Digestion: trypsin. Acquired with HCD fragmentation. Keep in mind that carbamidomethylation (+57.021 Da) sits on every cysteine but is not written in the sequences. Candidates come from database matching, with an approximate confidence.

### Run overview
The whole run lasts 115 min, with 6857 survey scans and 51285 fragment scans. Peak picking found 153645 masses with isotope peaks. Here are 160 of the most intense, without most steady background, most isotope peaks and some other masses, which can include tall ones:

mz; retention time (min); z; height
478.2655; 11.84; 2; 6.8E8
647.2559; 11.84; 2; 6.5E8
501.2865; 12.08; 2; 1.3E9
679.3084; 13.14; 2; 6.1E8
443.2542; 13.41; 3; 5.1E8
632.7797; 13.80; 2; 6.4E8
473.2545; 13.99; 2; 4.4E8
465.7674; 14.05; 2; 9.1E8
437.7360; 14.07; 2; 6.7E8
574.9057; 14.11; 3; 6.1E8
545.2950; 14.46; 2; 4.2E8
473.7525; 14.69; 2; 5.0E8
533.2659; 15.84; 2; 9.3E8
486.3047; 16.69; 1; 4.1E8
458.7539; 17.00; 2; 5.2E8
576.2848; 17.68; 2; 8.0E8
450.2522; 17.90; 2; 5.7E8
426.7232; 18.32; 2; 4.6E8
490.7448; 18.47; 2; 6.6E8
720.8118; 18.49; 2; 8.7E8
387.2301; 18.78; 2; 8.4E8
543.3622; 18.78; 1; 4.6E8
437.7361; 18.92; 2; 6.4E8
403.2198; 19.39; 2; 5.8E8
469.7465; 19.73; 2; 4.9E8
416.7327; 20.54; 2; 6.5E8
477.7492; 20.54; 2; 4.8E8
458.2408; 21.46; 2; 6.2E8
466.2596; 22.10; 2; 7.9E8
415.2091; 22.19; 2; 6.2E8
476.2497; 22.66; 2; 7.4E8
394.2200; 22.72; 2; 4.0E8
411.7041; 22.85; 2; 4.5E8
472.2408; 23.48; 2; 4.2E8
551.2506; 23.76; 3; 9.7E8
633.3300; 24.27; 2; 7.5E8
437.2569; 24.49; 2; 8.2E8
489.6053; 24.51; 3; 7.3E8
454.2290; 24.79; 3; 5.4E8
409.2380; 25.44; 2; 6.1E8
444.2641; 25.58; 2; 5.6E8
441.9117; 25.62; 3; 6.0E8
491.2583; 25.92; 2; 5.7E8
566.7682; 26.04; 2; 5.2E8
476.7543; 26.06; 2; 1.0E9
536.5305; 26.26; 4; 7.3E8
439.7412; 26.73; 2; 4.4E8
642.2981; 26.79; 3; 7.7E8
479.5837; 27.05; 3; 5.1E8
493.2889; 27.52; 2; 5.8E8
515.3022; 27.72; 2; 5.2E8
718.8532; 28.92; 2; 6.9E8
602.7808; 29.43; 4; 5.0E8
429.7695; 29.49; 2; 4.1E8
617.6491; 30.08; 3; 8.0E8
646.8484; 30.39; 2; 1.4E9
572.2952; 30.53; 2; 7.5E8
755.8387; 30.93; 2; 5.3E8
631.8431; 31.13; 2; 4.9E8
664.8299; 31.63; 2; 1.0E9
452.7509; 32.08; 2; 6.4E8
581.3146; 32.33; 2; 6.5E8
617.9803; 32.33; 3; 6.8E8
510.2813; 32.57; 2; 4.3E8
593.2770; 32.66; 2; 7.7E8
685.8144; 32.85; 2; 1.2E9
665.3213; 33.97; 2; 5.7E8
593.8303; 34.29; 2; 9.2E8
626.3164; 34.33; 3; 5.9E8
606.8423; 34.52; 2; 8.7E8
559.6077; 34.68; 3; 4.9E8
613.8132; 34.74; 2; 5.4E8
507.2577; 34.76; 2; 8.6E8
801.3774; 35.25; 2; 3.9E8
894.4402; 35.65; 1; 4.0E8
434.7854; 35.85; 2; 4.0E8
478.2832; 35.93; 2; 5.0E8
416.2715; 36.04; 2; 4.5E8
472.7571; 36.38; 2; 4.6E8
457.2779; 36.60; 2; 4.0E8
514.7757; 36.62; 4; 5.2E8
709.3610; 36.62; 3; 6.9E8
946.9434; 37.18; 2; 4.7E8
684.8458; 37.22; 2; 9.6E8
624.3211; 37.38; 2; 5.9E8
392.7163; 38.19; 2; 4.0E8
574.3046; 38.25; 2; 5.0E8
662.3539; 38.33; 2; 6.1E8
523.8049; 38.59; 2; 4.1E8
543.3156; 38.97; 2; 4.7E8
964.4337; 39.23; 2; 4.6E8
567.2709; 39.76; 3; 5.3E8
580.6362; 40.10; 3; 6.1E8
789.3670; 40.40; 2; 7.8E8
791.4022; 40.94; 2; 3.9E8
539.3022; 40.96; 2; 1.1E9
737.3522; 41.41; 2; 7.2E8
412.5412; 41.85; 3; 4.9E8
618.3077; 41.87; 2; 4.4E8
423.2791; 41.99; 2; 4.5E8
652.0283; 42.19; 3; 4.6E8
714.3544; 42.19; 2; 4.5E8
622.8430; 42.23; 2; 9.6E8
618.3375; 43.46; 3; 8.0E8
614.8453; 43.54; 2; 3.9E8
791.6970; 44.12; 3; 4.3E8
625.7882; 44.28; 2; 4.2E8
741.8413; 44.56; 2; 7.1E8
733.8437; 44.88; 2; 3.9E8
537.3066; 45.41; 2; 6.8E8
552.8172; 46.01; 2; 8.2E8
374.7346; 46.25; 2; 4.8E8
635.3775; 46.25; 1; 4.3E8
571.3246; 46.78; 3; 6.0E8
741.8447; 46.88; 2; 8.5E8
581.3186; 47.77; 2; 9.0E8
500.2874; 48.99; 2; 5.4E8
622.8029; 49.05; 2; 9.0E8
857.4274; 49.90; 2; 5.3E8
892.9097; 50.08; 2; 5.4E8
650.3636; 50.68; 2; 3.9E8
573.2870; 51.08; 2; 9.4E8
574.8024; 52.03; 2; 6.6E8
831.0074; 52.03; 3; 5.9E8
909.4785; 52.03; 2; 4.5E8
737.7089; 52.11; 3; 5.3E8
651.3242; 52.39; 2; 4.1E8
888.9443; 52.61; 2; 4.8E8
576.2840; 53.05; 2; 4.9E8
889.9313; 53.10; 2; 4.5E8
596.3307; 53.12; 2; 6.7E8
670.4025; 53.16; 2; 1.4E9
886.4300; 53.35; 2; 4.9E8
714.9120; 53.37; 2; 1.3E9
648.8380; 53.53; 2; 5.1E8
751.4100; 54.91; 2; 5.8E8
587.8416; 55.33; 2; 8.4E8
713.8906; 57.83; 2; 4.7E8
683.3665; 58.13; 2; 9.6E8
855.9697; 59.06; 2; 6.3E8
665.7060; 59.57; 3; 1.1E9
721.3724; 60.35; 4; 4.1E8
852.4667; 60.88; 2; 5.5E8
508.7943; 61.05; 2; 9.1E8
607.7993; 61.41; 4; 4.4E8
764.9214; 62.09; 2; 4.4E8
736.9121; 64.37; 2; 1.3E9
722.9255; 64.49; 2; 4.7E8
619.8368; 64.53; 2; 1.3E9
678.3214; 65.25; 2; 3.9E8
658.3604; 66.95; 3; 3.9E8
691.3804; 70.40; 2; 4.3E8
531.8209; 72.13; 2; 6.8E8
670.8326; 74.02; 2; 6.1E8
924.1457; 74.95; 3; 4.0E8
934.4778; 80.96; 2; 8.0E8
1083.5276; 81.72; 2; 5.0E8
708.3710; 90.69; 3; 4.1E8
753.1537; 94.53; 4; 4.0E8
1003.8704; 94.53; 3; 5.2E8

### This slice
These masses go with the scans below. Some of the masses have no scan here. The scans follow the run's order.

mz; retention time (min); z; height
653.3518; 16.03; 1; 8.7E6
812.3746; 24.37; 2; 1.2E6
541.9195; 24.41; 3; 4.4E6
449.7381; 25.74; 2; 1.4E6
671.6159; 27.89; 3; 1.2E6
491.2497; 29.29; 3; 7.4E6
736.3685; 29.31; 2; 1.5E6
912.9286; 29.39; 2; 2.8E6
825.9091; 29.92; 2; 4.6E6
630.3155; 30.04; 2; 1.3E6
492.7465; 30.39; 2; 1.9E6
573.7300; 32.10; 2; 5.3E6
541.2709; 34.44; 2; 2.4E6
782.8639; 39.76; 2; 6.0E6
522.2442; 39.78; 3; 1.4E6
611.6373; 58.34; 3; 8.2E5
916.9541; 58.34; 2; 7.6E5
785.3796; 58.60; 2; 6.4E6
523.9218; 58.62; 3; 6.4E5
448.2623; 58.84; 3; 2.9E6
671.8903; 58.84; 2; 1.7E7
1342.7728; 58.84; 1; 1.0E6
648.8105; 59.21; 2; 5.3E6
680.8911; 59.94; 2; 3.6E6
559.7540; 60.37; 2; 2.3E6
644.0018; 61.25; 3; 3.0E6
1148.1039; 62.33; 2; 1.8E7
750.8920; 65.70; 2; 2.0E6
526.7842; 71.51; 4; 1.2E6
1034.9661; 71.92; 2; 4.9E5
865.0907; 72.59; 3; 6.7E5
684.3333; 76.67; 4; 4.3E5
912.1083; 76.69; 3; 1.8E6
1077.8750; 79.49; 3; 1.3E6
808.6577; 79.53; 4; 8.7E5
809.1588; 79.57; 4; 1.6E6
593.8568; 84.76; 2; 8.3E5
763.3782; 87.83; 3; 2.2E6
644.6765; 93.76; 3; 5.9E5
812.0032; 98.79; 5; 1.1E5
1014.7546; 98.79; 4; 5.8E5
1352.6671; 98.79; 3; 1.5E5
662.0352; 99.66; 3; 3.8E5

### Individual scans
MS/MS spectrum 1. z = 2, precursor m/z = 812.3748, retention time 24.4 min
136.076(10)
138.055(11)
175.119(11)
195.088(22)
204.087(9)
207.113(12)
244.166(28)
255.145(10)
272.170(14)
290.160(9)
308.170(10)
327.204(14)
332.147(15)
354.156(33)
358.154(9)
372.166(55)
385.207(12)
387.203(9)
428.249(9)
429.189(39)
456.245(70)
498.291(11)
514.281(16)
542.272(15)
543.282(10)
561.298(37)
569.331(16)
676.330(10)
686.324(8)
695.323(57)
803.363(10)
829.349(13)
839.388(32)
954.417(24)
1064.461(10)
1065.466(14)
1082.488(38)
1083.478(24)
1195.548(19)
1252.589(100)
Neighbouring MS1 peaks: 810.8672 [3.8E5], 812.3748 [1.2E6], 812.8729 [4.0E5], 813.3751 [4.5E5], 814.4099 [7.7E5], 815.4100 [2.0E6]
Candidate: AYHGIQDYDTSTPR [0.99]
Assigned peaks:
136.076 → Y immonium
175.119 → y1
195.088 → int. HG
207.113 → a2
255.145 → y2-NH3
272.170 → y2
308.170 → int. HGI
354.156 → b3-H2O
358.154 → int. YHG
372.166 → b3
429.189 → b4
514.281 → a5
542.272 → b5
561.298 → y5
676.330 → y6
686.324 → y12-H2O^2
695.323 → y12^2
803.363 → prec-H2O^2
839.388 → y7
954.417 → y8
1064.461 → y9-H2O
1195.548 → y10
1252.589 → y11

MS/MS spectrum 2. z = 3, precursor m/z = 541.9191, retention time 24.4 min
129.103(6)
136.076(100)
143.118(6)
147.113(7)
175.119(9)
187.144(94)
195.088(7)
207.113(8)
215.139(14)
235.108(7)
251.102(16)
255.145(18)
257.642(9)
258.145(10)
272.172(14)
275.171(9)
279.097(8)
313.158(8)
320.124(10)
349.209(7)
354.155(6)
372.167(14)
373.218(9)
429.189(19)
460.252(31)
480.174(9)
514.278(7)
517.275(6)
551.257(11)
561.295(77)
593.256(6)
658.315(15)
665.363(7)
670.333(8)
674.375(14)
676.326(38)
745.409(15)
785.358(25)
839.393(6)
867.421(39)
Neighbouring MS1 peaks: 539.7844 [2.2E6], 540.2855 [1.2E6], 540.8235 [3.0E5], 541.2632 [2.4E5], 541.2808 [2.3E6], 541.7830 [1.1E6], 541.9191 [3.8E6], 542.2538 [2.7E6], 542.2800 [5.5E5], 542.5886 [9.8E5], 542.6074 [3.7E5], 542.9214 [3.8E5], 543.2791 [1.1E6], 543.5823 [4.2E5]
Same neutral mass as scan 1, at another charge and at about the same time. Shared peaks include scan 1's b3, b4, y1, y2, y5, y6 and y7.
Candidate: AYHGIQDYDTSTPR [0.99]
Assigned peaks:
136.076 → Y immonium
175.119 → y1
195.088 → int. HG
207.113 → a2
235.108 → b2
251.102 → int. DY-CO
255.145 → y2-NH3
272.172 → y2
279.097 → int. DY
354.155 → b3-H2O
372.167 → b3
373.218 → y3
429.189 → b4
460.252 → y4
561.295 → y5
658.315 → y6-H2O
670.333 → b6
676.326 → y6
785.358 → b7
839.393 → y7

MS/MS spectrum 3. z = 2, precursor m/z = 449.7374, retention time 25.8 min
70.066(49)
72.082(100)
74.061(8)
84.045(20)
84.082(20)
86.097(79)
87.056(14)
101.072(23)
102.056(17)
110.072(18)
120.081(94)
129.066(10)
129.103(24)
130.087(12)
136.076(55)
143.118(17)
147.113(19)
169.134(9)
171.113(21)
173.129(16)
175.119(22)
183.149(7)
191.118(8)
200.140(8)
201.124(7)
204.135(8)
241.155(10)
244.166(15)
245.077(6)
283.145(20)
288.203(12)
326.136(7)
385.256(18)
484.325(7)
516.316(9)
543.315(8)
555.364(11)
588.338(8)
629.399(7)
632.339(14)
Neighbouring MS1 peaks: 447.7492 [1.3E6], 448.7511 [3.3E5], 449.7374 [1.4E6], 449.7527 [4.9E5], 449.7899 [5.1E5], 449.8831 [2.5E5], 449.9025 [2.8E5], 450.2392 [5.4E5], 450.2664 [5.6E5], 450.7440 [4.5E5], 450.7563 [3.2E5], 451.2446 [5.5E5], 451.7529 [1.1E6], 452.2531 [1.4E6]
Candidate: FYELAQK [0.85]; something unlisted [0.15]
Assigned peaks:
84.045 → E-H2O immonium
84.082 → K-NH3 immonium
86.097 → L/I immonium
101.072 → Q immonium
102.056 → E immonium
120.081 → F immonium
129.103 → y1-H2O
130.087 → y1-NH3
136.076 → Y immonium
147.113 → y1
283.145 → a2
588.338 → y5

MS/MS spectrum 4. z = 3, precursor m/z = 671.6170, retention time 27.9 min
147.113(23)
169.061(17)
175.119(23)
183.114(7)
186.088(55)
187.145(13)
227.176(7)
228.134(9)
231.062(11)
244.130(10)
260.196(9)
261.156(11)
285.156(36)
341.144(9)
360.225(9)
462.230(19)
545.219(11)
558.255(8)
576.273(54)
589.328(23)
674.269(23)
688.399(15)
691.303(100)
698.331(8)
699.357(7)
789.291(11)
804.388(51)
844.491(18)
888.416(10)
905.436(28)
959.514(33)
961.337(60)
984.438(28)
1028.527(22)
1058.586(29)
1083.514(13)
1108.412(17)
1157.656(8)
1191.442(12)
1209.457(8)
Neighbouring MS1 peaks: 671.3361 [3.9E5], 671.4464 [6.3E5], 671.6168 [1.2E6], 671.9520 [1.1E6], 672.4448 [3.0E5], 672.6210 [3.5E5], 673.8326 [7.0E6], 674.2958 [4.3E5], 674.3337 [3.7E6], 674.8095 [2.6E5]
Candidate: KDEGDEDGDFTIDNGTER [0.99]
Assigned peaks:
175.119 → y1
244.130 → b2
462.230 → y4
545.219 → b5
576.273 → y5
674.269 → b6
691.303 → y6
789.291 → b7
804.388 → y7
888.416 → y8-NH3
905.436 → y8
961.337 → b9
1108.412 → b10
1191.442 → b11-H2O
1209.457 → b11

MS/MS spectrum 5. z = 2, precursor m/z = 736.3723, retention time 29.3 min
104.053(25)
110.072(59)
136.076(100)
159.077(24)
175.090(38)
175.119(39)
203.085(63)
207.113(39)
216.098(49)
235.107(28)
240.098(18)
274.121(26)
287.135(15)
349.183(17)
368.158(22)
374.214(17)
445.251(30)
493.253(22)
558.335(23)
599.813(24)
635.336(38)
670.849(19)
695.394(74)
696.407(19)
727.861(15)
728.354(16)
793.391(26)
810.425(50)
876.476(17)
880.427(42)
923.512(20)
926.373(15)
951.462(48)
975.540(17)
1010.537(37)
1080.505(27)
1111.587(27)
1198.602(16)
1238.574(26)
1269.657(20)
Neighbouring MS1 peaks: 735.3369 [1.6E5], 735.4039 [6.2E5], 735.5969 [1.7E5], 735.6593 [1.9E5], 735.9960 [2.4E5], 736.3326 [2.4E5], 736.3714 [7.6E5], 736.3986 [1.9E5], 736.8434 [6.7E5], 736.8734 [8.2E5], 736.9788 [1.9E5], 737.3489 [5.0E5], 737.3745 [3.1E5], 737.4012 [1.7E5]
Candidate: MAASTSIDHLAGAAR [0.99]
Assigned peaks:
104.053 → M immonium
110.072 → H immonium
159.077 → int. AS
175.090 → a2
175.119 → y1
203.085 → b2
274.121 → b3
374.214 → y4
445.251 → y5
558.335 → y6
599.813 → y12^2
635.336 → y13^2
670.849 → y14^2
695.394 → y7
727.861 → prec-NH3^2
793.391 → y8-NH3
810.425 → y8
923.512 → y9
1010.537 → y10
1080.505 → b11-H2O
1111.587 → y11
1269.657 → y13
Probable co-eluting peptide: YASAEASSNVFGNR, charge 2, m/z 736.84; its peaks: b2 235.107, y4 493.253, y8 880.427, y9 951.462, y12 1238.574

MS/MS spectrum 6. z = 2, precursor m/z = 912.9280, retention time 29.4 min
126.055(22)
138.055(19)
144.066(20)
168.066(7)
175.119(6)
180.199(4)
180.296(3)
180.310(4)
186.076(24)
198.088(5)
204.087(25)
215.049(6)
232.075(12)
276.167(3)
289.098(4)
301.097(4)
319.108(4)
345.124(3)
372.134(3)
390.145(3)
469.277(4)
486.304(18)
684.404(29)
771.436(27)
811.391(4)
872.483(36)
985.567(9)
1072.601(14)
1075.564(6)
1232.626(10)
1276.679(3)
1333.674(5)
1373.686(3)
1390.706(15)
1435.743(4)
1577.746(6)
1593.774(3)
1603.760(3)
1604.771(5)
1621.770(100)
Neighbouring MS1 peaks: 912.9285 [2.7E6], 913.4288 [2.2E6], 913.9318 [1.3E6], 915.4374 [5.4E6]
Candidate: ACGTCSLTSPTPLTR with O-linked sugar of composition HexNAc1 (+203.079 Da) (unlocalised) [0.90]
Assigned peaks:
138.055 → HexNAc fragment oxonium
144.066 → HexNAc fragment oxonium
168.066 → HexNAc-2H2O oxonium
175.119 → y1
186.076 → HexNAc-H2O oxonium
204.087 → HexNAc oxonium
232.075 → b2
276.167 → y2
289.098 → b3
301.097 → int. CGT-H2O
319.108 → int. CGT
372.134 → b4-H2O
390.145 → b4
469.277 → y4-NH3
486.304 → y4
684.404 → y6
771.436 → y7
811.391 → Y0^2
872.483 → y8
985.567 → y9
1072.601 → y10
1232.626 → y11
1333.674 → y12
1373.686 → y13-NH3
1390.706 → y13
1621.770 → Y0

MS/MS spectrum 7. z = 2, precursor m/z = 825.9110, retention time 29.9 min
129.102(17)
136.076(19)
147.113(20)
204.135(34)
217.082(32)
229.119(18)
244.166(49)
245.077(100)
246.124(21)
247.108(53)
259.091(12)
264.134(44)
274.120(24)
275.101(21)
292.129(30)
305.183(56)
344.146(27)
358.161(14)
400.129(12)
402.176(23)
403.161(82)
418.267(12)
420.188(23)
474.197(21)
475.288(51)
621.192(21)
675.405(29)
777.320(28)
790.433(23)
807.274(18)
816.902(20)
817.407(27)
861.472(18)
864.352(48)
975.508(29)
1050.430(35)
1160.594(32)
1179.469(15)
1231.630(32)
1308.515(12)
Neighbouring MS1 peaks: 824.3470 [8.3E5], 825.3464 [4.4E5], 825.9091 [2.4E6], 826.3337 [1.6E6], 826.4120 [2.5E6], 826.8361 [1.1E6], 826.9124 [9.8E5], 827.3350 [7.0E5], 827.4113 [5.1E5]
Candidate: QYQAGQNADSLGLTGK [0.99]
Assigned peaks:
129.102 → y1-H2O
136.076 → Y immonium
147.113 → y1
204.135 → y2
264.134 → a2
274.120 → b2-H2O
275.101 → b2-NH3
292.129 → b2
305.183 → y3
402.176 → b3-H2O
403.161 → b3-NH3
418.267 → y4
420.188 → b3
474.197 → b4-NH3
475.288 → y5
675.405 → y7
790.433 → y8
816.902 → prec-H2O^2
817.407 → prec-H2O^2 isotope
861.472 → y9
975.508 → y10
1160.594 → y12
1231.630 → y13

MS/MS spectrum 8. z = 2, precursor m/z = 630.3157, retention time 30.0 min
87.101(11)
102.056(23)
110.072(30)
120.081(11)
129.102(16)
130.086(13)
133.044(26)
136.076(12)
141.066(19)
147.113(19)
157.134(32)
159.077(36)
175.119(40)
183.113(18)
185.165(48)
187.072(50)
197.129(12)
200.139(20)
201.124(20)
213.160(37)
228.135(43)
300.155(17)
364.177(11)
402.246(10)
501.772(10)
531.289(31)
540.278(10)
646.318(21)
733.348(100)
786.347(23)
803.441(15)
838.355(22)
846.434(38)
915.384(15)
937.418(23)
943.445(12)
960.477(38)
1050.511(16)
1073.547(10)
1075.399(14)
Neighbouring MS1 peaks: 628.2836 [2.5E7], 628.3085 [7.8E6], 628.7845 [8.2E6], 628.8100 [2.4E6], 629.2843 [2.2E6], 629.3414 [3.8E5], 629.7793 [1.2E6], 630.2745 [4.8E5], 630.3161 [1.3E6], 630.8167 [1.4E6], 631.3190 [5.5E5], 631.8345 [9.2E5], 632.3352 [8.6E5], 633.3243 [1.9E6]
Candidate: GELNLSDEQVR [0.99]
Assigned peaks:
102.056 → E immonium
159.077 → a2
175.119 → y1
183.113 → int. LS-H2O
187.072 → b2
200.139 → int. LN-CO
201.124 → int. LS
228.135 → int. LN
300.155 → b3
402.246 → y3
531.289 → y4
646.318 → y5
733.348 → y6
846.434 → y7
943.445 → y8-NH3
960.477 → y8

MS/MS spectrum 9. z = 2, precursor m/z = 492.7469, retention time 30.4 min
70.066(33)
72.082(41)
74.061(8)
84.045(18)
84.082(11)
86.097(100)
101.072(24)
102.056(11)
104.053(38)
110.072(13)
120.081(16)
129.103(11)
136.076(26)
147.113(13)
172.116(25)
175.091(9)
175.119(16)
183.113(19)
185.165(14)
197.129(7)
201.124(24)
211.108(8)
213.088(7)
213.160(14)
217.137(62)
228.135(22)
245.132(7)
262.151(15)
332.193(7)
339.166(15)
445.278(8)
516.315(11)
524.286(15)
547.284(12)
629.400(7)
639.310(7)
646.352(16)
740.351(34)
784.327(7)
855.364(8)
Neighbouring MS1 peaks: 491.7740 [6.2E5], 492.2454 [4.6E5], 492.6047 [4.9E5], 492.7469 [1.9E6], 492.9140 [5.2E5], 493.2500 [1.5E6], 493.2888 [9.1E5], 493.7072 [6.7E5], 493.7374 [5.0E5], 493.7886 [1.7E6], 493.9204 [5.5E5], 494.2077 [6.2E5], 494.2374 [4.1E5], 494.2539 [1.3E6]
Candidate: MITDTTFR [0.98]
Assigned peaks:
74.061 → T immonium
86.097 → L/I immonium
104.053 → M immonium
120.081 → F immonium
175.119 → y1
217.137 → a2
245.132 → b2
524.286 → y4
639.310 → y5
740.351 → y6

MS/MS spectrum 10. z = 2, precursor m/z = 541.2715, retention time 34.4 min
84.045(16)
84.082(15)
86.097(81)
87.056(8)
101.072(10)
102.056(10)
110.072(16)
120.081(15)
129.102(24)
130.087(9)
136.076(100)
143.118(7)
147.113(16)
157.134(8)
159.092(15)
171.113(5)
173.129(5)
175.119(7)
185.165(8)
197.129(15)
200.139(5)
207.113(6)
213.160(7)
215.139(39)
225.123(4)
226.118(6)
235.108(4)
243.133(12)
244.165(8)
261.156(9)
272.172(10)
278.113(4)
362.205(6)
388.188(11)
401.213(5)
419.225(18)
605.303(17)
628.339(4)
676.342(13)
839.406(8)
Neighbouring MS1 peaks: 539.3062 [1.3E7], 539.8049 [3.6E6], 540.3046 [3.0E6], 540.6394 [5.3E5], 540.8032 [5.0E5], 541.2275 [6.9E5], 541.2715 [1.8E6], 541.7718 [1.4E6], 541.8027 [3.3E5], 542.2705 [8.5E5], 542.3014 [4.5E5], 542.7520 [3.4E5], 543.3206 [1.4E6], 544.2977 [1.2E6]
Candidate: ELYAWGTNK [0.99]
Assigned peaks:
84.045 → E-H2O immonium
84.082 → K-NH3 immonium
86.097 → L/I immonium
87.056 → N immonium
102.056 → a1
129.102 → y1-H2O
130.087 → y1-NH3
136.076 → Y immonium
147.113 → y1
159.092 → W immonium
207.113 → int. YA-CO
215.139 → a2
225.123 → b2-H2O
235.108 → int. YA
243.133 → b2
261.156 → y2
362.205 → y3
388.188 → b3-H2O
401.213 → y4-H2O
419.225 → y4
605.303 → y5
676.342 → y6
839.406 → y7

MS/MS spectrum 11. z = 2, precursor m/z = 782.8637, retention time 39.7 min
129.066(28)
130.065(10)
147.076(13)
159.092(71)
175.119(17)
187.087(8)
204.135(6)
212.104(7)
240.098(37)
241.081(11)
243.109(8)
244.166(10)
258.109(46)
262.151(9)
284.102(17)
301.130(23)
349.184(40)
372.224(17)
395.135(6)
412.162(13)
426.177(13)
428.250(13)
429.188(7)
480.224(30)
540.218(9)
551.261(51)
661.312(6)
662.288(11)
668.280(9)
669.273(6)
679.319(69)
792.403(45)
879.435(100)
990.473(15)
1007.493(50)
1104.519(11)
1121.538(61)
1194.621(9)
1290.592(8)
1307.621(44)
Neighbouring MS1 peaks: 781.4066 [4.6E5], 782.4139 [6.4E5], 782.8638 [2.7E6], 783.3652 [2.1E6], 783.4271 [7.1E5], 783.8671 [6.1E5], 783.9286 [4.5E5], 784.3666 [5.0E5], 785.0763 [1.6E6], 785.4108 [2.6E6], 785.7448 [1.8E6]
Candidate: EQWNQSIQAMSSR [0.99]
Assigned peaks:
159.092 → W immonium
175.119 → y1
240.098 → b2-H2O
241.081 → b2-NH3
243.109 → int. NQ
258.109 → b2
262.151 → y2
301.130 → int. WN
349.184 → y3
426.177 → b3-H2O
429.188 → int. QWN
480.224 → y4
540.218 → b4-H2O
551.261 → y5
661.312 → y6-H2O
662.288 → y6-NH3
668.280 → b5-H2O
679.319 → y6
792.403 → y7
879.435 → y8
990.473 → y9-NH3
1007.493 → y9
1104.519 → y10-NH3
1121.538 → y10
1290.592 → y11-NH3
1307.621 → y11

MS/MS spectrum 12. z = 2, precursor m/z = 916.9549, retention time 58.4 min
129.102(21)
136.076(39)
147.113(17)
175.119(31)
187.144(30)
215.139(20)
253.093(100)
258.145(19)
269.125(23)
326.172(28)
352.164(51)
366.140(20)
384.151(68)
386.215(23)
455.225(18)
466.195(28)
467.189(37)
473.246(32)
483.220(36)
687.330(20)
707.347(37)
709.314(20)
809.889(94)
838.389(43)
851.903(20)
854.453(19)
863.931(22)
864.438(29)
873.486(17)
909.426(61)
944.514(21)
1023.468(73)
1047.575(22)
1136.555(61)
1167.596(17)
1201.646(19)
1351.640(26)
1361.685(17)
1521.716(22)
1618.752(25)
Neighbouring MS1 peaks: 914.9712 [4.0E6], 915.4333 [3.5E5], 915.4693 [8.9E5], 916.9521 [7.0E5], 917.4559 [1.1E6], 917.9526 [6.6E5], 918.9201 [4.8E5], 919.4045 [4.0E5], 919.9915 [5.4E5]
Candidate: TLPGNDVINAMSFSPNR [0.99]
Assigned peaks:
175.119 → y1
187.144 → a2
215.139 → b2
269.125 → int. PGN
384.151 → int. PGND
386.215 → y3
473.246 → y4
483.220 → int. PGNDV
707.347 → y6
809.889 → y15^2
838.389 → y7
909.426 → y8
1023.468 → y9
1136.555 → y10
1521.716 → y14
1618.752 → y15

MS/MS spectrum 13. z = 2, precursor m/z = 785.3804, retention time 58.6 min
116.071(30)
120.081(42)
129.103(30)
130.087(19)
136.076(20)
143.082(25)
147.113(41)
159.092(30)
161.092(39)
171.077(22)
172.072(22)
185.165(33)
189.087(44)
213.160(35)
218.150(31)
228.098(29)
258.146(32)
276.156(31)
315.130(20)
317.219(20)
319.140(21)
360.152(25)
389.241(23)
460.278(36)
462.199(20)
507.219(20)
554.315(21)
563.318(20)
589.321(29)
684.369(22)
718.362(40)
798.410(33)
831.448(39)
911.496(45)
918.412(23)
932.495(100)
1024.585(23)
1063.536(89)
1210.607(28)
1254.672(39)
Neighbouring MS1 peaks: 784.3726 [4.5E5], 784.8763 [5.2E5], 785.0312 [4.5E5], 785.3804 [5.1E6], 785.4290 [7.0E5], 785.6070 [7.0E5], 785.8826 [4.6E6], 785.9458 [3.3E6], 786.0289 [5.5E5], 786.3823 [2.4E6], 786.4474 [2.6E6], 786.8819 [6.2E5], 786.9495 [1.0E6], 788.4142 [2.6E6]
Candidate: STGNFMTLEEAIEK [0.99]
Assigned peaks:
120.081 → F immonium
129.103 → y1-H2O
130.087 → y1-NH3
147.113 → y1
161.092 → a2
171.077 → b2-H2O
172.072 → int. GN
189.087 → b2
228.098 → b3-H2O
258.146 → y2-H2O
276.156 → y2
319.140 → int. GNF
360.152 → b4
389.241 → y3
460.278 → y4
507.219 → b5
589.321 → y5
718.362 → y6
831.448 → y7
932.495 → y8
1063.536 → y9
1210.607 → y10

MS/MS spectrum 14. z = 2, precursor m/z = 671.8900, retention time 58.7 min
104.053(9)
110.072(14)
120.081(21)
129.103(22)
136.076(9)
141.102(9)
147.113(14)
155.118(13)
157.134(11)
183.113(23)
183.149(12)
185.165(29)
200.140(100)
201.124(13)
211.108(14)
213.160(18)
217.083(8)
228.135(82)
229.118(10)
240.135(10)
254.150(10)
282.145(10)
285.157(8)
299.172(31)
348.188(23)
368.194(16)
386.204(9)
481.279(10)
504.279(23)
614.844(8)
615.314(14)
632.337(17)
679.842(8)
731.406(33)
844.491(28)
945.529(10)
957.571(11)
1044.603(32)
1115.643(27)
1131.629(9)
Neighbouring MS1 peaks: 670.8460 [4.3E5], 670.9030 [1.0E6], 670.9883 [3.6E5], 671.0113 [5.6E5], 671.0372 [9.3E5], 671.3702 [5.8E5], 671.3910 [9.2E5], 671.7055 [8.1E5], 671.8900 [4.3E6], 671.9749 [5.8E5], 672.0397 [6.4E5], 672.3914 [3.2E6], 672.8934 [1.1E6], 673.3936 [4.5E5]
Candidate: NLASLIVQGVSNK [0.99]
Assigned peaks:
129.103 → y1-H2O
147.113 → y1
183.113 → int. SL-H2O
185.165 → int. IV-CO
200.140 → a2
201.124 → int. SL
211.108 → b2-NH3
213.160 → int. IV
228.135 → b2
282.145 → b3-NH3
285.157 → int. VQG
299.172 → b3
348.188 → y3
368.194 → b4-H2O
386.204 → b4
481.279 → b5-H2O
504.279 → y5
615.314 → y6-NH3
632.337 → y6
731.406 → y7
844.491 → y8
957.571 → y9
1044.603 → y10
1115.643 → y11

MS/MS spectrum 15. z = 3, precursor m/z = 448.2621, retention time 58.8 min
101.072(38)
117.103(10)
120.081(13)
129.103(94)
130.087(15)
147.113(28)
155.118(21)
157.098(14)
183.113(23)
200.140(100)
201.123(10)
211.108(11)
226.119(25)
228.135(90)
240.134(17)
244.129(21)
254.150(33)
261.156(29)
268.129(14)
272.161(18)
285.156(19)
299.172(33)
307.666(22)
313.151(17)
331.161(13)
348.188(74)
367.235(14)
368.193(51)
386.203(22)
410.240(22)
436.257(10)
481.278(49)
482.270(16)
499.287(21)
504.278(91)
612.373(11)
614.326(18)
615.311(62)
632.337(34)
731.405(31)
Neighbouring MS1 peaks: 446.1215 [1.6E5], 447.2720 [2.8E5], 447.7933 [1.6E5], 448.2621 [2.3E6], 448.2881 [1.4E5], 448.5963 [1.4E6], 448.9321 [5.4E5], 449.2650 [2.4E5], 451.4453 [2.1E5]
Same neutral mass as scan 14, in a different charge state and at about the same time. The peaks in common include scan 14's b2, b3, b4, y1, y3, y5, y6 and y7.
Candidate: NLASLIVQGVSNK [0.99]
Assigned peaks:
101.072 → Q immonium
129.103 → y1-H2O
130.087 → y1-NH3
147.113 → y1
157.098 → int. GV
183.113 → int. SL-H2O
200.140 → a2
201.123 → int. SL
211.108 → b2-NH3
228.135 → b2
244.129 → y2-NH3
254.150 → int. LAS-H2O
261.156 → y2
272.161 → int. LAS
285.156 → int. VQG
299.172 → b3
307.666 → y6-H2O^2
331.161 → y3-NH3
348.188 → y3
368.193 → b4-H2O
386.203 → b4
481.278 → b5-H2O
499.287 → b5
504.278 → y5
612.373 → b6
614.326 → y6-H2O
615.311 → y6-NH3
632.337 → y6
731.405 → y7

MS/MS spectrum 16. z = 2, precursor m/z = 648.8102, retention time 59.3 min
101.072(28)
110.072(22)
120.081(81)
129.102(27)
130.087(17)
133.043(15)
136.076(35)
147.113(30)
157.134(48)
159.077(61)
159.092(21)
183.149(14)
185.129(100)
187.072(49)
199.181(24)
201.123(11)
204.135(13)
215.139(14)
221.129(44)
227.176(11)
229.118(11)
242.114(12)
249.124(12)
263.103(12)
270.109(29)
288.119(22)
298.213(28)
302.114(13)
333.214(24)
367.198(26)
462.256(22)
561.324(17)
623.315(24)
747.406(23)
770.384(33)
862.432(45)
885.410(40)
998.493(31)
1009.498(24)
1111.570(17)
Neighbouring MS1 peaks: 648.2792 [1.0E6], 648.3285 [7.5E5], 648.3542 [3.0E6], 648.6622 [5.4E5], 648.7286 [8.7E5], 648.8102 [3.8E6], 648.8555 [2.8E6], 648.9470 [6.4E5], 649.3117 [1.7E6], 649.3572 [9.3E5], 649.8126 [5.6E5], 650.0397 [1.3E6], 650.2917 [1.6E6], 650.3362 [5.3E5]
Candidate: DATFDWVESVK [0.99]
Assigned peaks:
120.081 → F immonium
129.102 → y1-H2O
130.087 → y1-NH3
147.113 → y1
159.077 → a2
159.092 → W immonium
187.072 → b2
201.123 → int. VE-CO
221.129 → int. TF-CO
229.118 → int. VE
249.124 → int. TF
263.103 → int. FD
270.109 → b3-H2O
288.119 → b3
302.114 → int. DW
333.214 → y3
462.256 → y4
561.324 → y5
747.406 → y6
862.432 → y7
1009.498 → y8
Probable co-eluting peptide: IAILDFGAQYGK, charge 2, m/z 648.35; its peaks: b2 185.129, y2 204.135, b3 298.213, y3 367.198, y6 623.315, y7 770.384, y8 885.410, y9 998.493

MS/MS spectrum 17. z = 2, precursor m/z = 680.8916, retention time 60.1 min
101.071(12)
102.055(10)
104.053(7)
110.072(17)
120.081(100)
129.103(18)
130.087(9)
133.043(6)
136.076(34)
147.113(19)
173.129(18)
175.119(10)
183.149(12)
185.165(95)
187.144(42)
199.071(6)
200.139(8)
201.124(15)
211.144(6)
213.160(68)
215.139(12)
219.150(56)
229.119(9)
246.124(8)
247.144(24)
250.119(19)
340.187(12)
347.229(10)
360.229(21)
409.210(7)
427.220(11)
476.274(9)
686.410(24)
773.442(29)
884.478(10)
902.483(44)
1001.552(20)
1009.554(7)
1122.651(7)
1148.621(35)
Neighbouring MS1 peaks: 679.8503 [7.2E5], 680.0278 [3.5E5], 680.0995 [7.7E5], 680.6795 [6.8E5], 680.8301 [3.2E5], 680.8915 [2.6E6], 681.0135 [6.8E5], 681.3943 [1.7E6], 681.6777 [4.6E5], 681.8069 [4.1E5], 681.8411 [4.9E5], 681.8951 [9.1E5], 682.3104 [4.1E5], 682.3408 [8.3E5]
Candidate: LVFVESPLESIK [0.99]
Assigned peaks:
102.055 → E immonium
120.081 → F immonium
129.103 → y1-H2O
130.087 → y1-NH3
147.113 → y1
173.129 → int. SI-CO
183.149 → int. PL-CO
185.165 → a2
201.124 → int. SI
211.144 → int. PL
213.160 → b2
219.150 → int. VF-CO
229.119 → int. VE
247.144 → int. VF
340.187 → int. PLE
347.229 → y3
360.229 → b3
427.220 → int. ESPL
476.274 → y4
686.410 → y6
773.442 → y7
884.478 → y8-H2O
902.483 → y8
1001.552 → y9
1148.621 → y10

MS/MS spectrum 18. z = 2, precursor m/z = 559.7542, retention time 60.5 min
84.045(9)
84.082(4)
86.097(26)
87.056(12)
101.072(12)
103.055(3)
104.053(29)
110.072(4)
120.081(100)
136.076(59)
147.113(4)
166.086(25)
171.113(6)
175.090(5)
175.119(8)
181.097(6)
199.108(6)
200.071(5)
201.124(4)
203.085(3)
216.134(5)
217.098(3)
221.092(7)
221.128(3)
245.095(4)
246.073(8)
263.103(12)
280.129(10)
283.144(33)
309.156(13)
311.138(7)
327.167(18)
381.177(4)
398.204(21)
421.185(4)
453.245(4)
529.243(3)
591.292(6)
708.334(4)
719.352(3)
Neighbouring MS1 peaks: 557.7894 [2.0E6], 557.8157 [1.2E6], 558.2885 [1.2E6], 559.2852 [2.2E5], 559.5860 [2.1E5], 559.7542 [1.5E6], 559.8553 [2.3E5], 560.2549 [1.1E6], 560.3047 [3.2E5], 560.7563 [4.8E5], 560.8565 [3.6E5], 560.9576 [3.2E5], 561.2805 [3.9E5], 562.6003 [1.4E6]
Candidate: YFPTQAMNF [0.65]; something unlisted [0.35]
Assigned peaks:
84.045 → Q-NH3 immonium
87.056 → N immonium
101.072 → Q immonium
104.053 → M immonium
120.081 → F immonium
136.076 → Y immonium
166.086 → y1
171.113 → int. PT-CO
175.090 → int. AM-CO
181.097 → int. PT-H2O
199.108 → int. PT
203.085 → int. AM
263.103 → y2-NH3
280.129 → y2
283.144 → a2
309.156 → int. PTQ-H2O
311.138 → b2
327.167 → int. PTQ
398.204 → int. PTQA
529.243 → int. PTQAM
708.334 → b6

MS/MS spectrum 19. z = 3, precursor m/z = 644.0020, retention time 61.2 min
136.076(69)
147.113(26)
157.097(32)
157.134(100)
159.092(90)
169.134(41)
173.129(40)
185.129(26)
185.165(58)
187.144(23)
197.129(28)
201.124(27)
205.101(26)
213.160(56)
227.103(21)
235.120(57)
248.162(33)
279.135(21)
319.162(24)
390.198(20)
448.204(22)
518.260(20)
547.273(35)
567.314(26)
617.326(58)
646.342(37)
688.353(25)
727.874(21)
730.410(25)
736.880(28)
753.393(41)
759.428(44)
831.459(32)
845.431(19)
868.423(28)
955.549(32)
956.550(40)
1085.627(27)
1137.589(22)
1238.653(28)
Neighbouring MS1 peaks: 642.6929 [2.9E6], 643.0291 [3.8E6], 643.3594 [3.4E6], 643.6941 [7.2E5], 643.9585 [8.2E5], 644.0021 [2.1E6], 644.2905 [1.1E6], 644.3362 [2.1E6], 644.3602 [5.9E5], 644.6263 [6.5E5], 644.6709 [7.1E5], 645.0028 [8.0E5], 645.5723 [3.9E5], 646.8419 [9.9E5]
Candidate: ALWSPHTGIVDWGYVTK [0.99]
Assigned peaks:
136.076 → Y immonium
147.113 → y1
157.134 → a2
159.092 → W immonium
185.129 → b2
248.162 → y2
567.314 → y5
688.353 → y12^2
727.874 → y13-H2O^2
736.880 → y13^2
753.393 → y6
868.423 → y7
1137.589 → y10
1238.653 → y11

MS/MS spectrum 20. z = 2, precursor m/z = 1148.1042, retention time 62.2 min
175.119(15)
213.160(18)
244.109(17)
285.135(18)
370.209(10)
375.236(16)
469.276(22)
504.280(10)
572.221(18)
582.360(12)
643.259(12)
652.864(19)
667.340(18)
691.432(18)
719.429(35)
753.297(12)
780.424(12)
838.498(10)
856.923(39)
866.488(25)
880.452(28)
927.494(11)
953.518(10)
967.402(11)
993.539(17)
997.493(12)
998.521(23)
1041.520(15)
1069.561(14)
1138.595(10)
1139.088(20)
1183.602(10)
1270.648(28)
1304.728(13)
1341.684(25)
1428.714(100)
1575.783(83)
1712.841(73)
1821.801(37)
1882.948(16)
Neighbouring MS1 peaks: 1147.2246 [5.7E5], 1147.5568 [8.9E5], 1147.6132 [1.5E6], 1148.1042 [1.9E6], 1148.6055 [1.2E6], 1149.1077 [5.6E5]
Candidate: unknown
Several fragments fit a peptide of similar m/z: VLAQGIHFSASNAAFLYETVR, charge 2, m/z 1147.60; its peaks: y1 175.119, b2 213.160, y3 375.236, b5 469.276, y4 504.280, b6 582.360, y5 667.340, y6 780.424, b8 866.488, y7 927.494, b9 953.518, y9 1069.561, y11 1270.648, y12 1341.684, y13 1428.714, y14 1575.783, y15 1712.841, y17 1882.948

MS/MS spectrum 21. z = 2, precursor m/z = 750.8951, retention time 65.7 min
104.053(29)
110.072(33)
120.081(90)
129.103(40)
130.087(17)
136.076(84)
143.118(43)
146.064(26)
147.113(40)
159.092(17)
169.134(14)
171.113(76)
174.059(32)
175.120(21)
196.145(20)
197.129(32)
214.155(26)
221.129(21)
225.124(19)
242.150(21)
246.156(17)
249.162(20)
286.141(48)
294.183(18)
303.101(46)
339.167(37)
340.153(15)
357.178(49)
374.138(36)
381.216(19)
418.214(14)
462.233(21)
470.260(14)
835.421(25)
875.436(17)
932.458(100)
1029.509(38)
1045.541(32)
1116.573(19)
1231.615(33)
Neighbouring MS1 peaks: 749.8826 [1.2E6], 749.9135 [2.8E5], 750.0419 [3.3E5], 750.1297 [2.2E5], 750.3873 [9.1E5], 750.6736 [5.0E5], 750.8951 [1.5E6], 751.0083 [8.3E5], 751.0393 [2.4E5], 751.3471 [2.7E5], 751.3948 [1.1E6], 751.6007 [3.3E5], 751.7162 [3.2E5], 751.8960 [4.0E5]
Candidate: VAVDALGNWLSEAR [0.99]
Assigned peaks:
143.118 → a2
159.092 → W immonium
171.113 → b2
175.120 → y1
242.150 → int. ALG
246.156 → y2
286.141 → int. AVD
357.178 → int. AVDA
462.233 → y4
875.436 → y7
932.458 → y8
1045.541 → y9
1116.573 → y10
1231.615 → y11

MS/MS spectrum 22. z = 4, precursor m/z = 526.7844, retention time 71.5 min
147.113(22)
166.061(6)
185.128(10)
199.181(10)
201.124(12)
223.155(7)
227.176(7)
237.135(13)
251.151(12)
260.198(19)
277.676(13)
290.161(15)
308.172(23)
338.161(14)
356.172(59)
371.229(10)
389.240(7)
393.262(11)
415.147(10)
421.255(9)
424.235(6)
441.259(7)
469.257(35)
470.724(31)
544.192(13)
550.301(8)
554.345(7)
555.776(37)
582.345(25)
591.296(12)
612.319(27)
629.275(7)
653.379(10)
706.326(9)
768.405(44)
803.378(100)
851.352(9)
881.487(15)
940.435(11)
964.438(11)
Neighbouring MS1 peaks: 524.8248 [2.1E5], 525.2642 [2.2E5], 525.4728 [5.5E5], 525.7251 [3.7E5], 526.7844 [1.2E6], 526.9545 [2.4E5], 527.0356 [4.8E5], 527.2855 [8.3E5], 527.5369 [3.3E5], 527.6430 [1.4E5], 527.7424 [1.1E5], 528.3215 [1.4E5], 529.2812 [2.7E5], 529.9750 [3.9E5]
Candidate: AFHLLADLLAVHPDSDELK [0.99]
Assigned peaks:
147.113 → y1
185.128 → int. LA
199.181 → int. LL-CO
223.155 → int. HL-CO
227.176 → int. LL
237.135 → int. VH
251.151 → int. HL
260.198 → y2
308.172 → int. AVH
338.161 → b3-H2O
356.172 → b3
371.229 → y3-H2O
389.240 → y3
415.147 → int. PDSD
421.255 → int. LAVH
441.259 → a4
469.257 → b4
470.724 → y8^2
544.192 → int. PDSDE
554.345 → a5
555.776 → y10^2
582.345 → b5
591.296 → y5
612.319 → y11^2
653.379 → b6
706.326 → y6
768.405 → b7
803.378 → y7
881.487 → b8
940.435 → y8

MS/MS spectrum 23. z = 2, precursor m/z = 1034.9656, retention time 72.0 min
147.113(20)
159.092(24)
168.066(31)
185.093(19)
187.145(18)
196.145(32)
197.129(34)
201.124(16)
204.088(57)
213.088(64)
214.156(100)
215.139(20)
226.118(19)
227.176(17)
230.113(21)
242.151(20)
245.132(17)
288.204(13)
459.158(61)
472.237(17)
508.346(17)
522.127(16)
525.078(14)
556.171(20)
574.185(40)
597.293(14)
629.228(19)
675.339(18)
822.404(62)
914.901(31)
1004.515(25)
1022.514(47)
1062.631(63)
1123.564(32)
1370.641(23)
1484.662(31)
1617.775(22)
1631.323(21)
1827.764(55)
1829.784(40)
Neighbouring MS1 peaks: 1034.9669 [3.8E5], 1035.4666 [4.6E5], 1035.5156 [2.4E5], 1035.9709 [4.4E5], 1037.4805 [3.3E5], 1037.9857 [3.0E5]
Candidate: QIPDMDDMTSIFGEQVDK [0.90]
Assigned peaks:
147.113 → y1
214.156 → a2
242.151 → b2
459.158 → int. PDMD
472.237 → y4-NH3
574.185 → int. PDMDD
675.339 → y6
822.404 → y7
1004.515 → y9-H2O
1022.514 → y9
1123.564 → y10
1484.662 → y13
1827.764 → y16

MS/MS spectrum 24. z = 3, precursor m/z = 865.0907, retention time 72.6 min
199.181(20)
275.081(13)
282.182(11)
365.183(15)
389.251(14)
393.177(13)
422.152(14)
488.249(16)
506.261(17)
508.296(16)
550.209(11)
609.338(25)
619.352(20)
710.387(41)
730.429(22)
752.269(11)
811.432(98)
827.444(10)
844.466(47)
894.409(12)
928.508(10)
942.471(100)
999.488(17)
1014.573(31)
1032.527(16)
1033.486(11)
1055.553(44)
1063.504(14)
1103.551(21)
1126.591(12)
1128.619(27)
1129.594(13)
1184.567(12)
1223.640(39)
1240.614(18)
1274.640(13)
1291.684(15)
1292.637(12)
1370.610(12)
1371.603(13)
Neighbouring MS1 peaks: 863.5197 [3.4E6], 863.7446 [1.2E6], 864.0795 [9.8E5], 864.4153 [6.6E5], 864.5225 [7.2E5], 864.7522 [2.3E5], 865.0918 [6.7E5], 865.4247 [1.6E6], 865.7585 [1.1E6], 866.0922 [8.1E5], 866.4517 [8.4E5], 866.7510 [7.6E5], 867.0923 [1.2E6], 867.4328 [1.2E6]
Candidate: STGFLICNFQSDPALMTTTYAVR [0.99]
Assigned peaks:
275.081 → int. CN
282.182 → int. PAL
365.183 → a4
393.177 → b4
422.152 → int. CNF
488.249 → b5-H2O
506.261 → b5
508.296 → y4
550.209 → int. CNFQ
609.338 → y5
619.352 → b6
710.387 → y6
811.432 → y7
942.471 → y8
1055.553 → y9
1126.591 → y10
1223.640 → y11
1370.610 → b12
1371.603 → b12 isotope

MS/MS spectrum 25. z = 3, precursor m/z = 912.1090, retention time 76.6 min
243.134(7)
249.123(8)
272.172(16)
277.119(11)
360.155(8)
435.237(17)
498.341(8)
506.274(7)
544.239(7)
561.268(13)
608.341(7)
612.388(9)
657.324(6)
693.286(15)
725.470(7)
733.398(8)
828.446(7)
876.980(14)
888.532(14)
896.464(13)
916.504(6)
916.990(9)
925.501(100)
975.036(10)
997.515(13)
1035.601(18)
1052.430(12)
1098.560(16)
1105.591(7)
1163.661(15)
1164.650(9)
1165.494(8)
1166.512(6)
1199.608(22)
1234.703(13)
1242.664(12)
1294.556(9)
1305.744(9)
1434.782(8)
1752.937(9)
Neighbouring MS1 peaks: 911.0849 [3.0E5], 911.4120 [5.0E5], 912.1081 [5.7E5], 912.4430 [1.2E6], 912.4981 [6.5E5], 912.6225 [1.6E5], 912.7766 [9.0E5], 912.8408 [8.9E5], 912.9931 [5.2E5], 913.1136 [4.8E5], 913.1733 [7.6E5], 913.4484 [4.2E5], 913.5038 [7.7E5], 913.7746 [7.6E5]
Candidate: EDDHPVPFDLEQLTTTYNLAYPR [0.99]
Assigned peaks:
272.172 → y2
360.155 → int. PFD
435.237 → y3
506.274 → y4
693.286 → b6
733.398 → y6
896.464 → y7
997.515 → y8
1052.430 → b9
1098.560 → y9
1199.608 → y10
1294.556 → b11

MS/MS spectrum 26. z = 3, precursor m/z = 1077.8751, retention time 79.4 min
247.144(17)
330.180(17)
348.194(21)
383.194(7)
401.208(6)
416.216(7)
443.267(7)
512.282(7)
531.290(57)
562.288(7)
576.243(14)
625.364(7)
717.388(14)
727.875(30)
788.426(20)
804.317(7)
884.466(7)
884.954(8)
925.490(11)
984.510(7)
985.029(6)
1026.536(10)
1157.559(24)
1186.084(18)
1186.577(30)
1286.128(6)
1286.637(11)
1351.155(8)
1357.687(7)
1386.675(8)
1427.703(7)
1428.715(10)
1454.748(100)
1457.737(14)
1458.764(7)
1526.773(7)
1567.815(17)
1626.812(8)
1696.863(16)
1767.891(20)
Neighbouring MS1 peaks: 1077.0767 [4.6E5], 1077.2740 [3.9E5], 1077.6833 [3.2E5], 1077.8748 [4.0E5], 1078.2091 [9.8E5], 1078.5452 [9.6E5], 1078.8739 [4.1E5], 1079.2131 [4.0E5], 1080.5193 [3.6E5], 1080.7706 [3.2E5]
Candidate: VFTLAESLGGCESLAELPSIMTHASVPSATR [0.99]
Assigned peaks:
247.144 → b2
330.180 → b3-H2O
348.194 → b3
443.267 → b4-H2O
531.290 → y5
717.388 → y7
727.875 → y14^2
788.426 → y8
884.466 → y17^2
925.490 → y9
984.510 → y19^2
1026.536 → y10
1157.559 → y11
1186.084 → y23^2
1186.577 → y23^2 isotope
1286.128 → y25^2
1286.637 → y25^2 isotope
1351.155 → b26^2
1357.687 → y13
1454.748 → y14
1567.815 → y15
1696.863 → y16
1767.891 → y17

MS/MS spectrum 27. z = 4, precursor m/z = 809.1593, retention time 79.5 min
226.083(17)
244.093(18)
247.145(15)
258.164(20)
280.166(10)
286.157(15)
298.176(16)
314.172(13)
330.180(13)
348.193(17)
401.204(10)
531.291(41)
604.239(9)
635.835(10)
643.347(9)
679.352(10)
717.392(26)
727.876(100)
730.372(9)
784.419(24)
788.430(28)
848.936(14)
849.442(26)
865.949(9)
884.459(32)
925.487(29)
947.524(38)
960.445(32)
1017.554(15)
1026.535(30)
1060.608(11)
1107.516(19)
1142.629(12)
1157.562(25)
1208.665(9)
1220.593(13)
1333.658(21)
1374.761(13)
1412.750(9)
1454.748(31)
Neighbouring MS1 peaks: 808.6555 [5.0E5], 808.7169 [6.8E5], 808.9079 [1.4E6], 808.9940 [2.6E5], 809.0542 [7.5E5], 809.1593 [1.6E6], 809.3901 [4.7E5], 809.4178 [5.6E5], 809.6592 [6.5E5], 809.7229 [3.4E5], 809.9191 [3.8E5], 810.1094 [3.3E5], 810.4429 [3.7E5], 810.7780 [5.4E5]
Candidate: VFTLAESLGGCESLAELPSIMTHASVPSATR selected as M+2 [0.90]
Assigned peaks:
247.145 → b2
280.166 → int. LPS-H2O
298.176 → int. LPS
314.172 → int. LAE
330.180 → b3-H2O
348.193 → b3
401.204 → int. LAES
531.291 → y5
635.835 → y12^2
643.347 → b6-H2O
679.352 → y13^2
717.392 → y7
727.876 → y14^2
730.372 → b7-H2O
784.419 → y15^2
788.430 → y8
848.936 → y16^2
849.442 → y16^2 isotope
884.459 → y17^2
925.487 → y9
1026.535 → y10
1454.748 → y14

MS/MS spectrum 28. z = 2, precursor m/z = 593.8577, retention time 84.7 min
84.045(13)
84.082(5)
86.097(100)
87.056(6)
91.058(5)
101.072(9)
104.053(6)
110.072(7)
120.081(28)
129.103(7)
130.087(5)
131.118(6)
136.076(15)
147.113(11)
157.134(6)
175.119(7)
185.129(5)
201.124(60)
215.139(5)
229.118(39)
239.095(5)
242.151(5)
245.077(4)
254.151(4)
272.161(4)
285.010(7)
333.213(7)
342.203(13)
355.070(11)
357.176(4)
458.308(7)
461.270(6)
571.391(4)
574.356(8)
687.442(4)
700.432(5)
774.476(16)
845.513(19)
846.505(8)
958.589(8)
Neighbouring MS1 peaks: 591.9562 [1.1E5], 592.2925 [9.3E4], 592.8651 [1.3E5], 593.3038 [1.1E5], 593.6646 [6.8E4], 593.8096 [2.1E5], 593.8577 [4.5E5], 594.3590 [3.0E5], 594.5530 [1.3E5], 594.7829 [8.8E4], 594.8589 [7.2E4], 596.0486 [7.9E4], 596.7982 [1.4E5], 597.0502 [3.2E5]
Candidate: DLLASILQSVK [0.99]
Assigned peaks:
84.045 → Q-NH3 immonium
84.082 → K-NH3 immonium
86.097 → L/I immonium
101.072 → Q immonium
129.103 → y1-H2O
130.087 → y1-NH3
147.113 → y1
157.134 → int. LA-CO
185.129 → int. LA
201.124 → a2
229.118 → b2
242.151 → int. LQ
254.151 → int. LAS-H2O
272.161 → int. LAS
333.213 → y3
342.203 → b3
461.270 → y4
574.356 → y5
687.442 → y6
774.476 → y7
845.513 → y8
958.589 → y9

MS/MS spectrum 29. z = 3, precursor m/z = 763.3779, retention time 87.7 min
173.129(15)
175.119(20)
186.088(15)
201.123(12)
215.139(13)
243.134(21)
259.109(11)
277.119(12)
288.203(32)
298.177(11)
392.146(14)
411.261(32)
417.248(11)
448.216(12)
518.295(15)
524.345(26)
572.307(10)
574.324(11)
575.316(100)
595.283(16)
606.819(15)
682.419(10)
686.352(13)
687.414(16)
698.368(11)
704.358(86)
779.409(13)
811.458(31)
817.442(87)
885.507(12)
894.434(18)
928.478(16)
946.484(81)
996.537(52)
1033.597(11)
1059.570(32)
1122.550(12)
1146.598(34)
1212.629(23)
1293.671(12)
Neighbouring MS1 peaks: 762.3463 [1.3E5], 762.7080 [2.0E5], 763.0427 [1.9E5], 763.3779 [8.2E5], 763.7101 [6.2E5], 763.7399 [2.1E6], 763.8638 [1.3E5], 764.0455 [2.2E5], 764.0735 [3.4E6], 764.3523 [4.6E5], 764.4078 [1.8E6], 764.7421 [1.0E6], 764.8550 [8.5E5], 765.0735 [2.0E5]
Candidate: DATEILHEDFMDAILEVQAK [0.60]; something unlisted [0.40]
Assigned peaks:
201.123 → y2-NH3
574.324 → y5
687.414 → y6
Probable co-eluting peptide: IPTVISAEGQFSLELEGTELR, charge 3, m/z 763.74; its peaks: y1 175.119, y2 288.203, b4 411.261, y3 417.248, y4 518.295, b5 524.345, y5 575.316, y6 704.358, b8 811.458, y7 817.442, y8 946.484, b10 996.537, y9 1059.570, y10 1146.598, y11 1293.671

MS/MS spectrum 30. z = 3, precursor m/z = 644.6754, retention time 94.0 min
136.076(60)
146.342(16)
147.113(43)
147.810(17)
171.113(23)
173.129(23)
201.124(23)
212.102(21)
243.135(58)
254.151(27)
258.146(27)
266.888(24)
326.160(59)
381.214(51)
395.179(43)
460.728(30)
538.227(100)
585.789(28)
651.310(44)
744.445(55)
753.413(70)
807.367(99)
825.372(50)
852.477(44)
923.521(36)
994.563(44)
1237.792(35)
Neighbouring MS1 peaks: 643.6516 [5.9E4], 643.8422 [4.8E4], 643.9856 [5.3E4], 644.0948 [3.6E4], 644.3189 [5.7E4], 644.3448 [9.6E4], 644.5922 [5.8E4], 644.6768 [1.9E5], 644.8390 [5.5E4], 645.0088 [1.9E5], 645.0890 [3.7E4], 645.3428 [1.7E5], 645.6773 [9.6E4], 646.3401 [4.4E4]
Candidate: HDDGLISSLAAVTASIFSK [0.99]
Assigned peaks:
147.113 → y1
171.113 → int. GL
173.129 → int. IS-CO
201.124 → int. IS
326.160 → b6^2
381.214 → y3
460.728 → b9-H2O^2
538.227 → b5
651.310 → b6
753.413 → y7
807.367 → b8-H2O
825.372 → b8
852.477 → y8
923.521 → y9
994.563 → y10

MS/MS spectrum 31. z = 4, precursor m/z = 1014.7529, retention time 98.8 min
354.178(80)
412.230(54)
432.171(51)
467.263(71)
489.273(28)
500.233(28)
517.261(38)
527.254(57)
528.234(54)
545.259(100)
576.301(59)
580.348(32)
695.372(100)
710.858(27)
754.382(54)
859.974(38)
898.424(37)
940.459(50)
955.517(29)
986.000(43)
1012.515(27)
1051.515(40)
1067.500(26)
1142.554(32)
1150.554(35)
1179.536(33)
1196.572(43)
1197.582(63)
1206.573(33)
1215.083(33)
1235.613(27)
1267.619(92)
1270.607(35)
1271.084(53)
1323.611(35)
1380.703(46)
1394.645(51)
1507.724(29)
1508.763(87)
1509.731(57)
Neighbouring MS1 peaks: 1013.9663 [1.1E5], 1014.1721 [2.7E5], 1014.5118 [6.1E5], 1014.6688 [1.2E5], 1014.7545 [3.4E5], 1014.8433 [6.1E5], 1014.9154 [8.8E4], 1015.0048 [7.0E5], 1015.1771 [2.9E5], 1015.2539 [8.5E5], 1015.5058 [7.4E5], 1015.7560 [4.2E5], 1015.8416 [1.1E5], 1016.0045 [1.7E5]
Candidate: STENLPQQILDFLQESNEFNSIQLAQQWNLDHQK [0.90]
Assigned peaks:
354.178 → int. PQQ
412.230 → y3
432.171 → b4
467.263 → int. LPQQ
489.273 → int. ILDF
517.261 → a5
527.254 → y4
528.234 → b5-NH3
545.259 → b5
580.348 → int. PQQIL
695.372 → int. PQQILD
754.382 → y6
898.424 → b8
940.459 → y7
1150.554 → y19^2
1179.536 → y9-NH3
1196.572 → y9
1197.582 → y9 isotope
1206.573 → y20-NH3^2
1215.083 → y20^2
1267.619 → y10
1270.607 → y21-NH3^2
1380.703 → y11
1508.763 → y12
Probable co-eluting peptide: GNILNQHTLENWLLAEQDFEVSVENK, charge 3, m/z 1014.17; its peaks: y5 576.301, y11 1323.611, y12 1394.645, y13 1507.724

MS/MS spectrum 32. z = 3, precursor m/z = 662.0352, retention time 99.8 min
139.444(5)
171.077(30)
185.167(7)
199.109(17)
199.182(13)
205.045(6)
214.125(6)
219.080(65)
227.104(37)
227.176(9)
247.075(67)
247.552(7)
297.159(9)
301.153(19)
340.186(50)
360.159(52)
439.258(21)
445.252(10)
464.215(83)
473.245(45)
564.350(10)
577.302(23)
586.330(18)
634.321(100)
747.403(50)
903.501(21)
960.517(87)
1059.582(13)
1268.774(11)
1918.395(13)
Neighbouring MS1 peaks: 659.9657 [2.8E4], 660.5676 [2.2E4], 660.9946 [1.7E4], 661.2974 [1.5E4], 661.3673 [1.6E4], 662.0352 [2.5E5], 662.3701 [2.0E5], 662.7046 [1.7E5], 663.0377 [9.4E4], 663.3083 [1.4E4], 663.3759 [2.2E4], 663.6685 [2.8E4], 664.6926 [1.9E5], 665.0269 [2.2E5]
Candidate: DMIILPELVGGVIGIYN(-17.03)GK [0.75]; something unlisted [0.25]
Assigned peaks:
199.109 → int. PE-CO
199.182 → int. II-CO
219.080 → a2
227.104 → int. PE
227.176 → int. II
247.075 → b2
301.153 → y3
340.186 → int. LPE
360.159 → b3
439.258 → int. PELV
445.252 → a4
464.215 → y4
473.245 → b4
577.302 → y5
586.330 → b5
634.321 → y6
747.403 → y7
903.501 → y9
960.517 → y10
1059.582 → y11

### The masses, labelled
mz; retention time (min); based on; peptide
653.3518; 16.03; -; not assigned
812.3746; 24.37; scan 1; AYHGIQDYDTSTPR
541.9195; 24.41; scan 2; AYHGIQDYDTSTPR
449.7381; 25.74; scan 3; FYELAQK
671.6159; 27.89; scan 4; KDEGDEDGDFTIDNGTER
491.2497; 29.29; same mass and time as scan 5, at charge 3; MAASTSIDHLAGAAR
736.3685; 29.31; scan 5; MAASTSIDHLAGAAR
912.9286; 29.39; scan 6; ACGTCSLTSPTPLTR with O-linked sugar of composition HexNAc1 (+203.079 Da) (unlocalised)
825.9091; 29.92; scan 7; QYQAGQNADSLGLTGK
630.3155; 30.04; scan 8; GELNLSDEQVR
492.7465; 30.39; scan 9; MITDTTFR
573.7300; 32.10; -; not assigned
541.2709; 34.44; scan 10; ELYAWGTNK
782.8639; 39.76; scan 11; EQWNQSIQAMSSR
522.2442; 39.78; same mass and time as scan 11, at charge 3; EQWNQSIQAMSSR
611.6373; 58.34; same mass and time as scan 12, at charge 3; TLPGNDVINAMSFSPNR
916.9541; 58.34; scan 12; TLPGNDVINAMSFSPNR
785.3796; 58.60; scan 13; STGNFMTLEEAIEK
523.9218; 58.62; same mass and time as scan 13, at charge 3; STGNFMTLEEAIEK
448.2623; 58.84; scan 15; NLASLIVQGVSNK
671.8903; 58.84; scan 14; NLASLIVQGVSNK
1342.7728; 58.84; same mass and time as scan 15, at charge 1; NLASLIVQGVSNK
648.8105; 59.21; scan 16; DATFDWVESVK
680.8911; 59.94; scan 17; LVFVESPLESIK
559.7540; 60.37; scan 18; YFPTQAMNF (uncertain)
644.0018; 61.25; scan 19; ALWSPHTGIVDWGYVTK
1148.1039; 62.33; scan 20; not assigned
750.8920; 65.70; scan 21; VAVDALGNWLSEAR
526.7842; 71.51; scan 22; AFHLLADLLAVHPDSDELK
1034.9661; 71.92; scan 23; QIPDMDDMTSIFGEQVDK
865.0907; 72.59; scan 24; STGFLICNFQSDPALMTTTYAVR
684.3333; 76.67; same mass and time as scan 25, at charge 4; EDDHPVPFDLEQLTTTYNLAYPR
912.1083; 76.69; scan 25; EDDHPVPFDLEQLTTTYNLAYPR
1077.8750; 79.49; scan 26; VFTLAESLGGCESLAELPSIMTHASVPSATR
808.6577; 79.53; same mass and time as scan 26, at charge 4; VFTLAESLGGCESLAELPSIMTHASVPSATR
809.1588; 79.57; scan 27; VFTLAESLGGCESLAELPSIMTHASVPSATR selected as M+2
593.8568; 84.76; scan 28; DLLASILQSVK
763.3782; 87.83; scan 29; DATEILHEDFMDAILEVQAK (uncertain)
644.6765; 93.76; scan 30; HDDGLISSLAAVTASIFSK
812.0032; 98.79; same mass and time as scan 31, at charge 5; STENLPQQILDFLQESNEFNSIQLAQQWNLDHQK
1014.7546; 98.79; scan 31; STENLPQQILDFLQESNEFNSIQLAQQWNLDHQK
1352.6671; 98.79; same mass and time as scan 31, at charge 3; STENLPQQILDFLQESNEFNSIQLAQQWNLDHQK
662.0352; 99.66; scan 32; DMIILPELVGGVIGIYN(-17.03)GK (uncertain)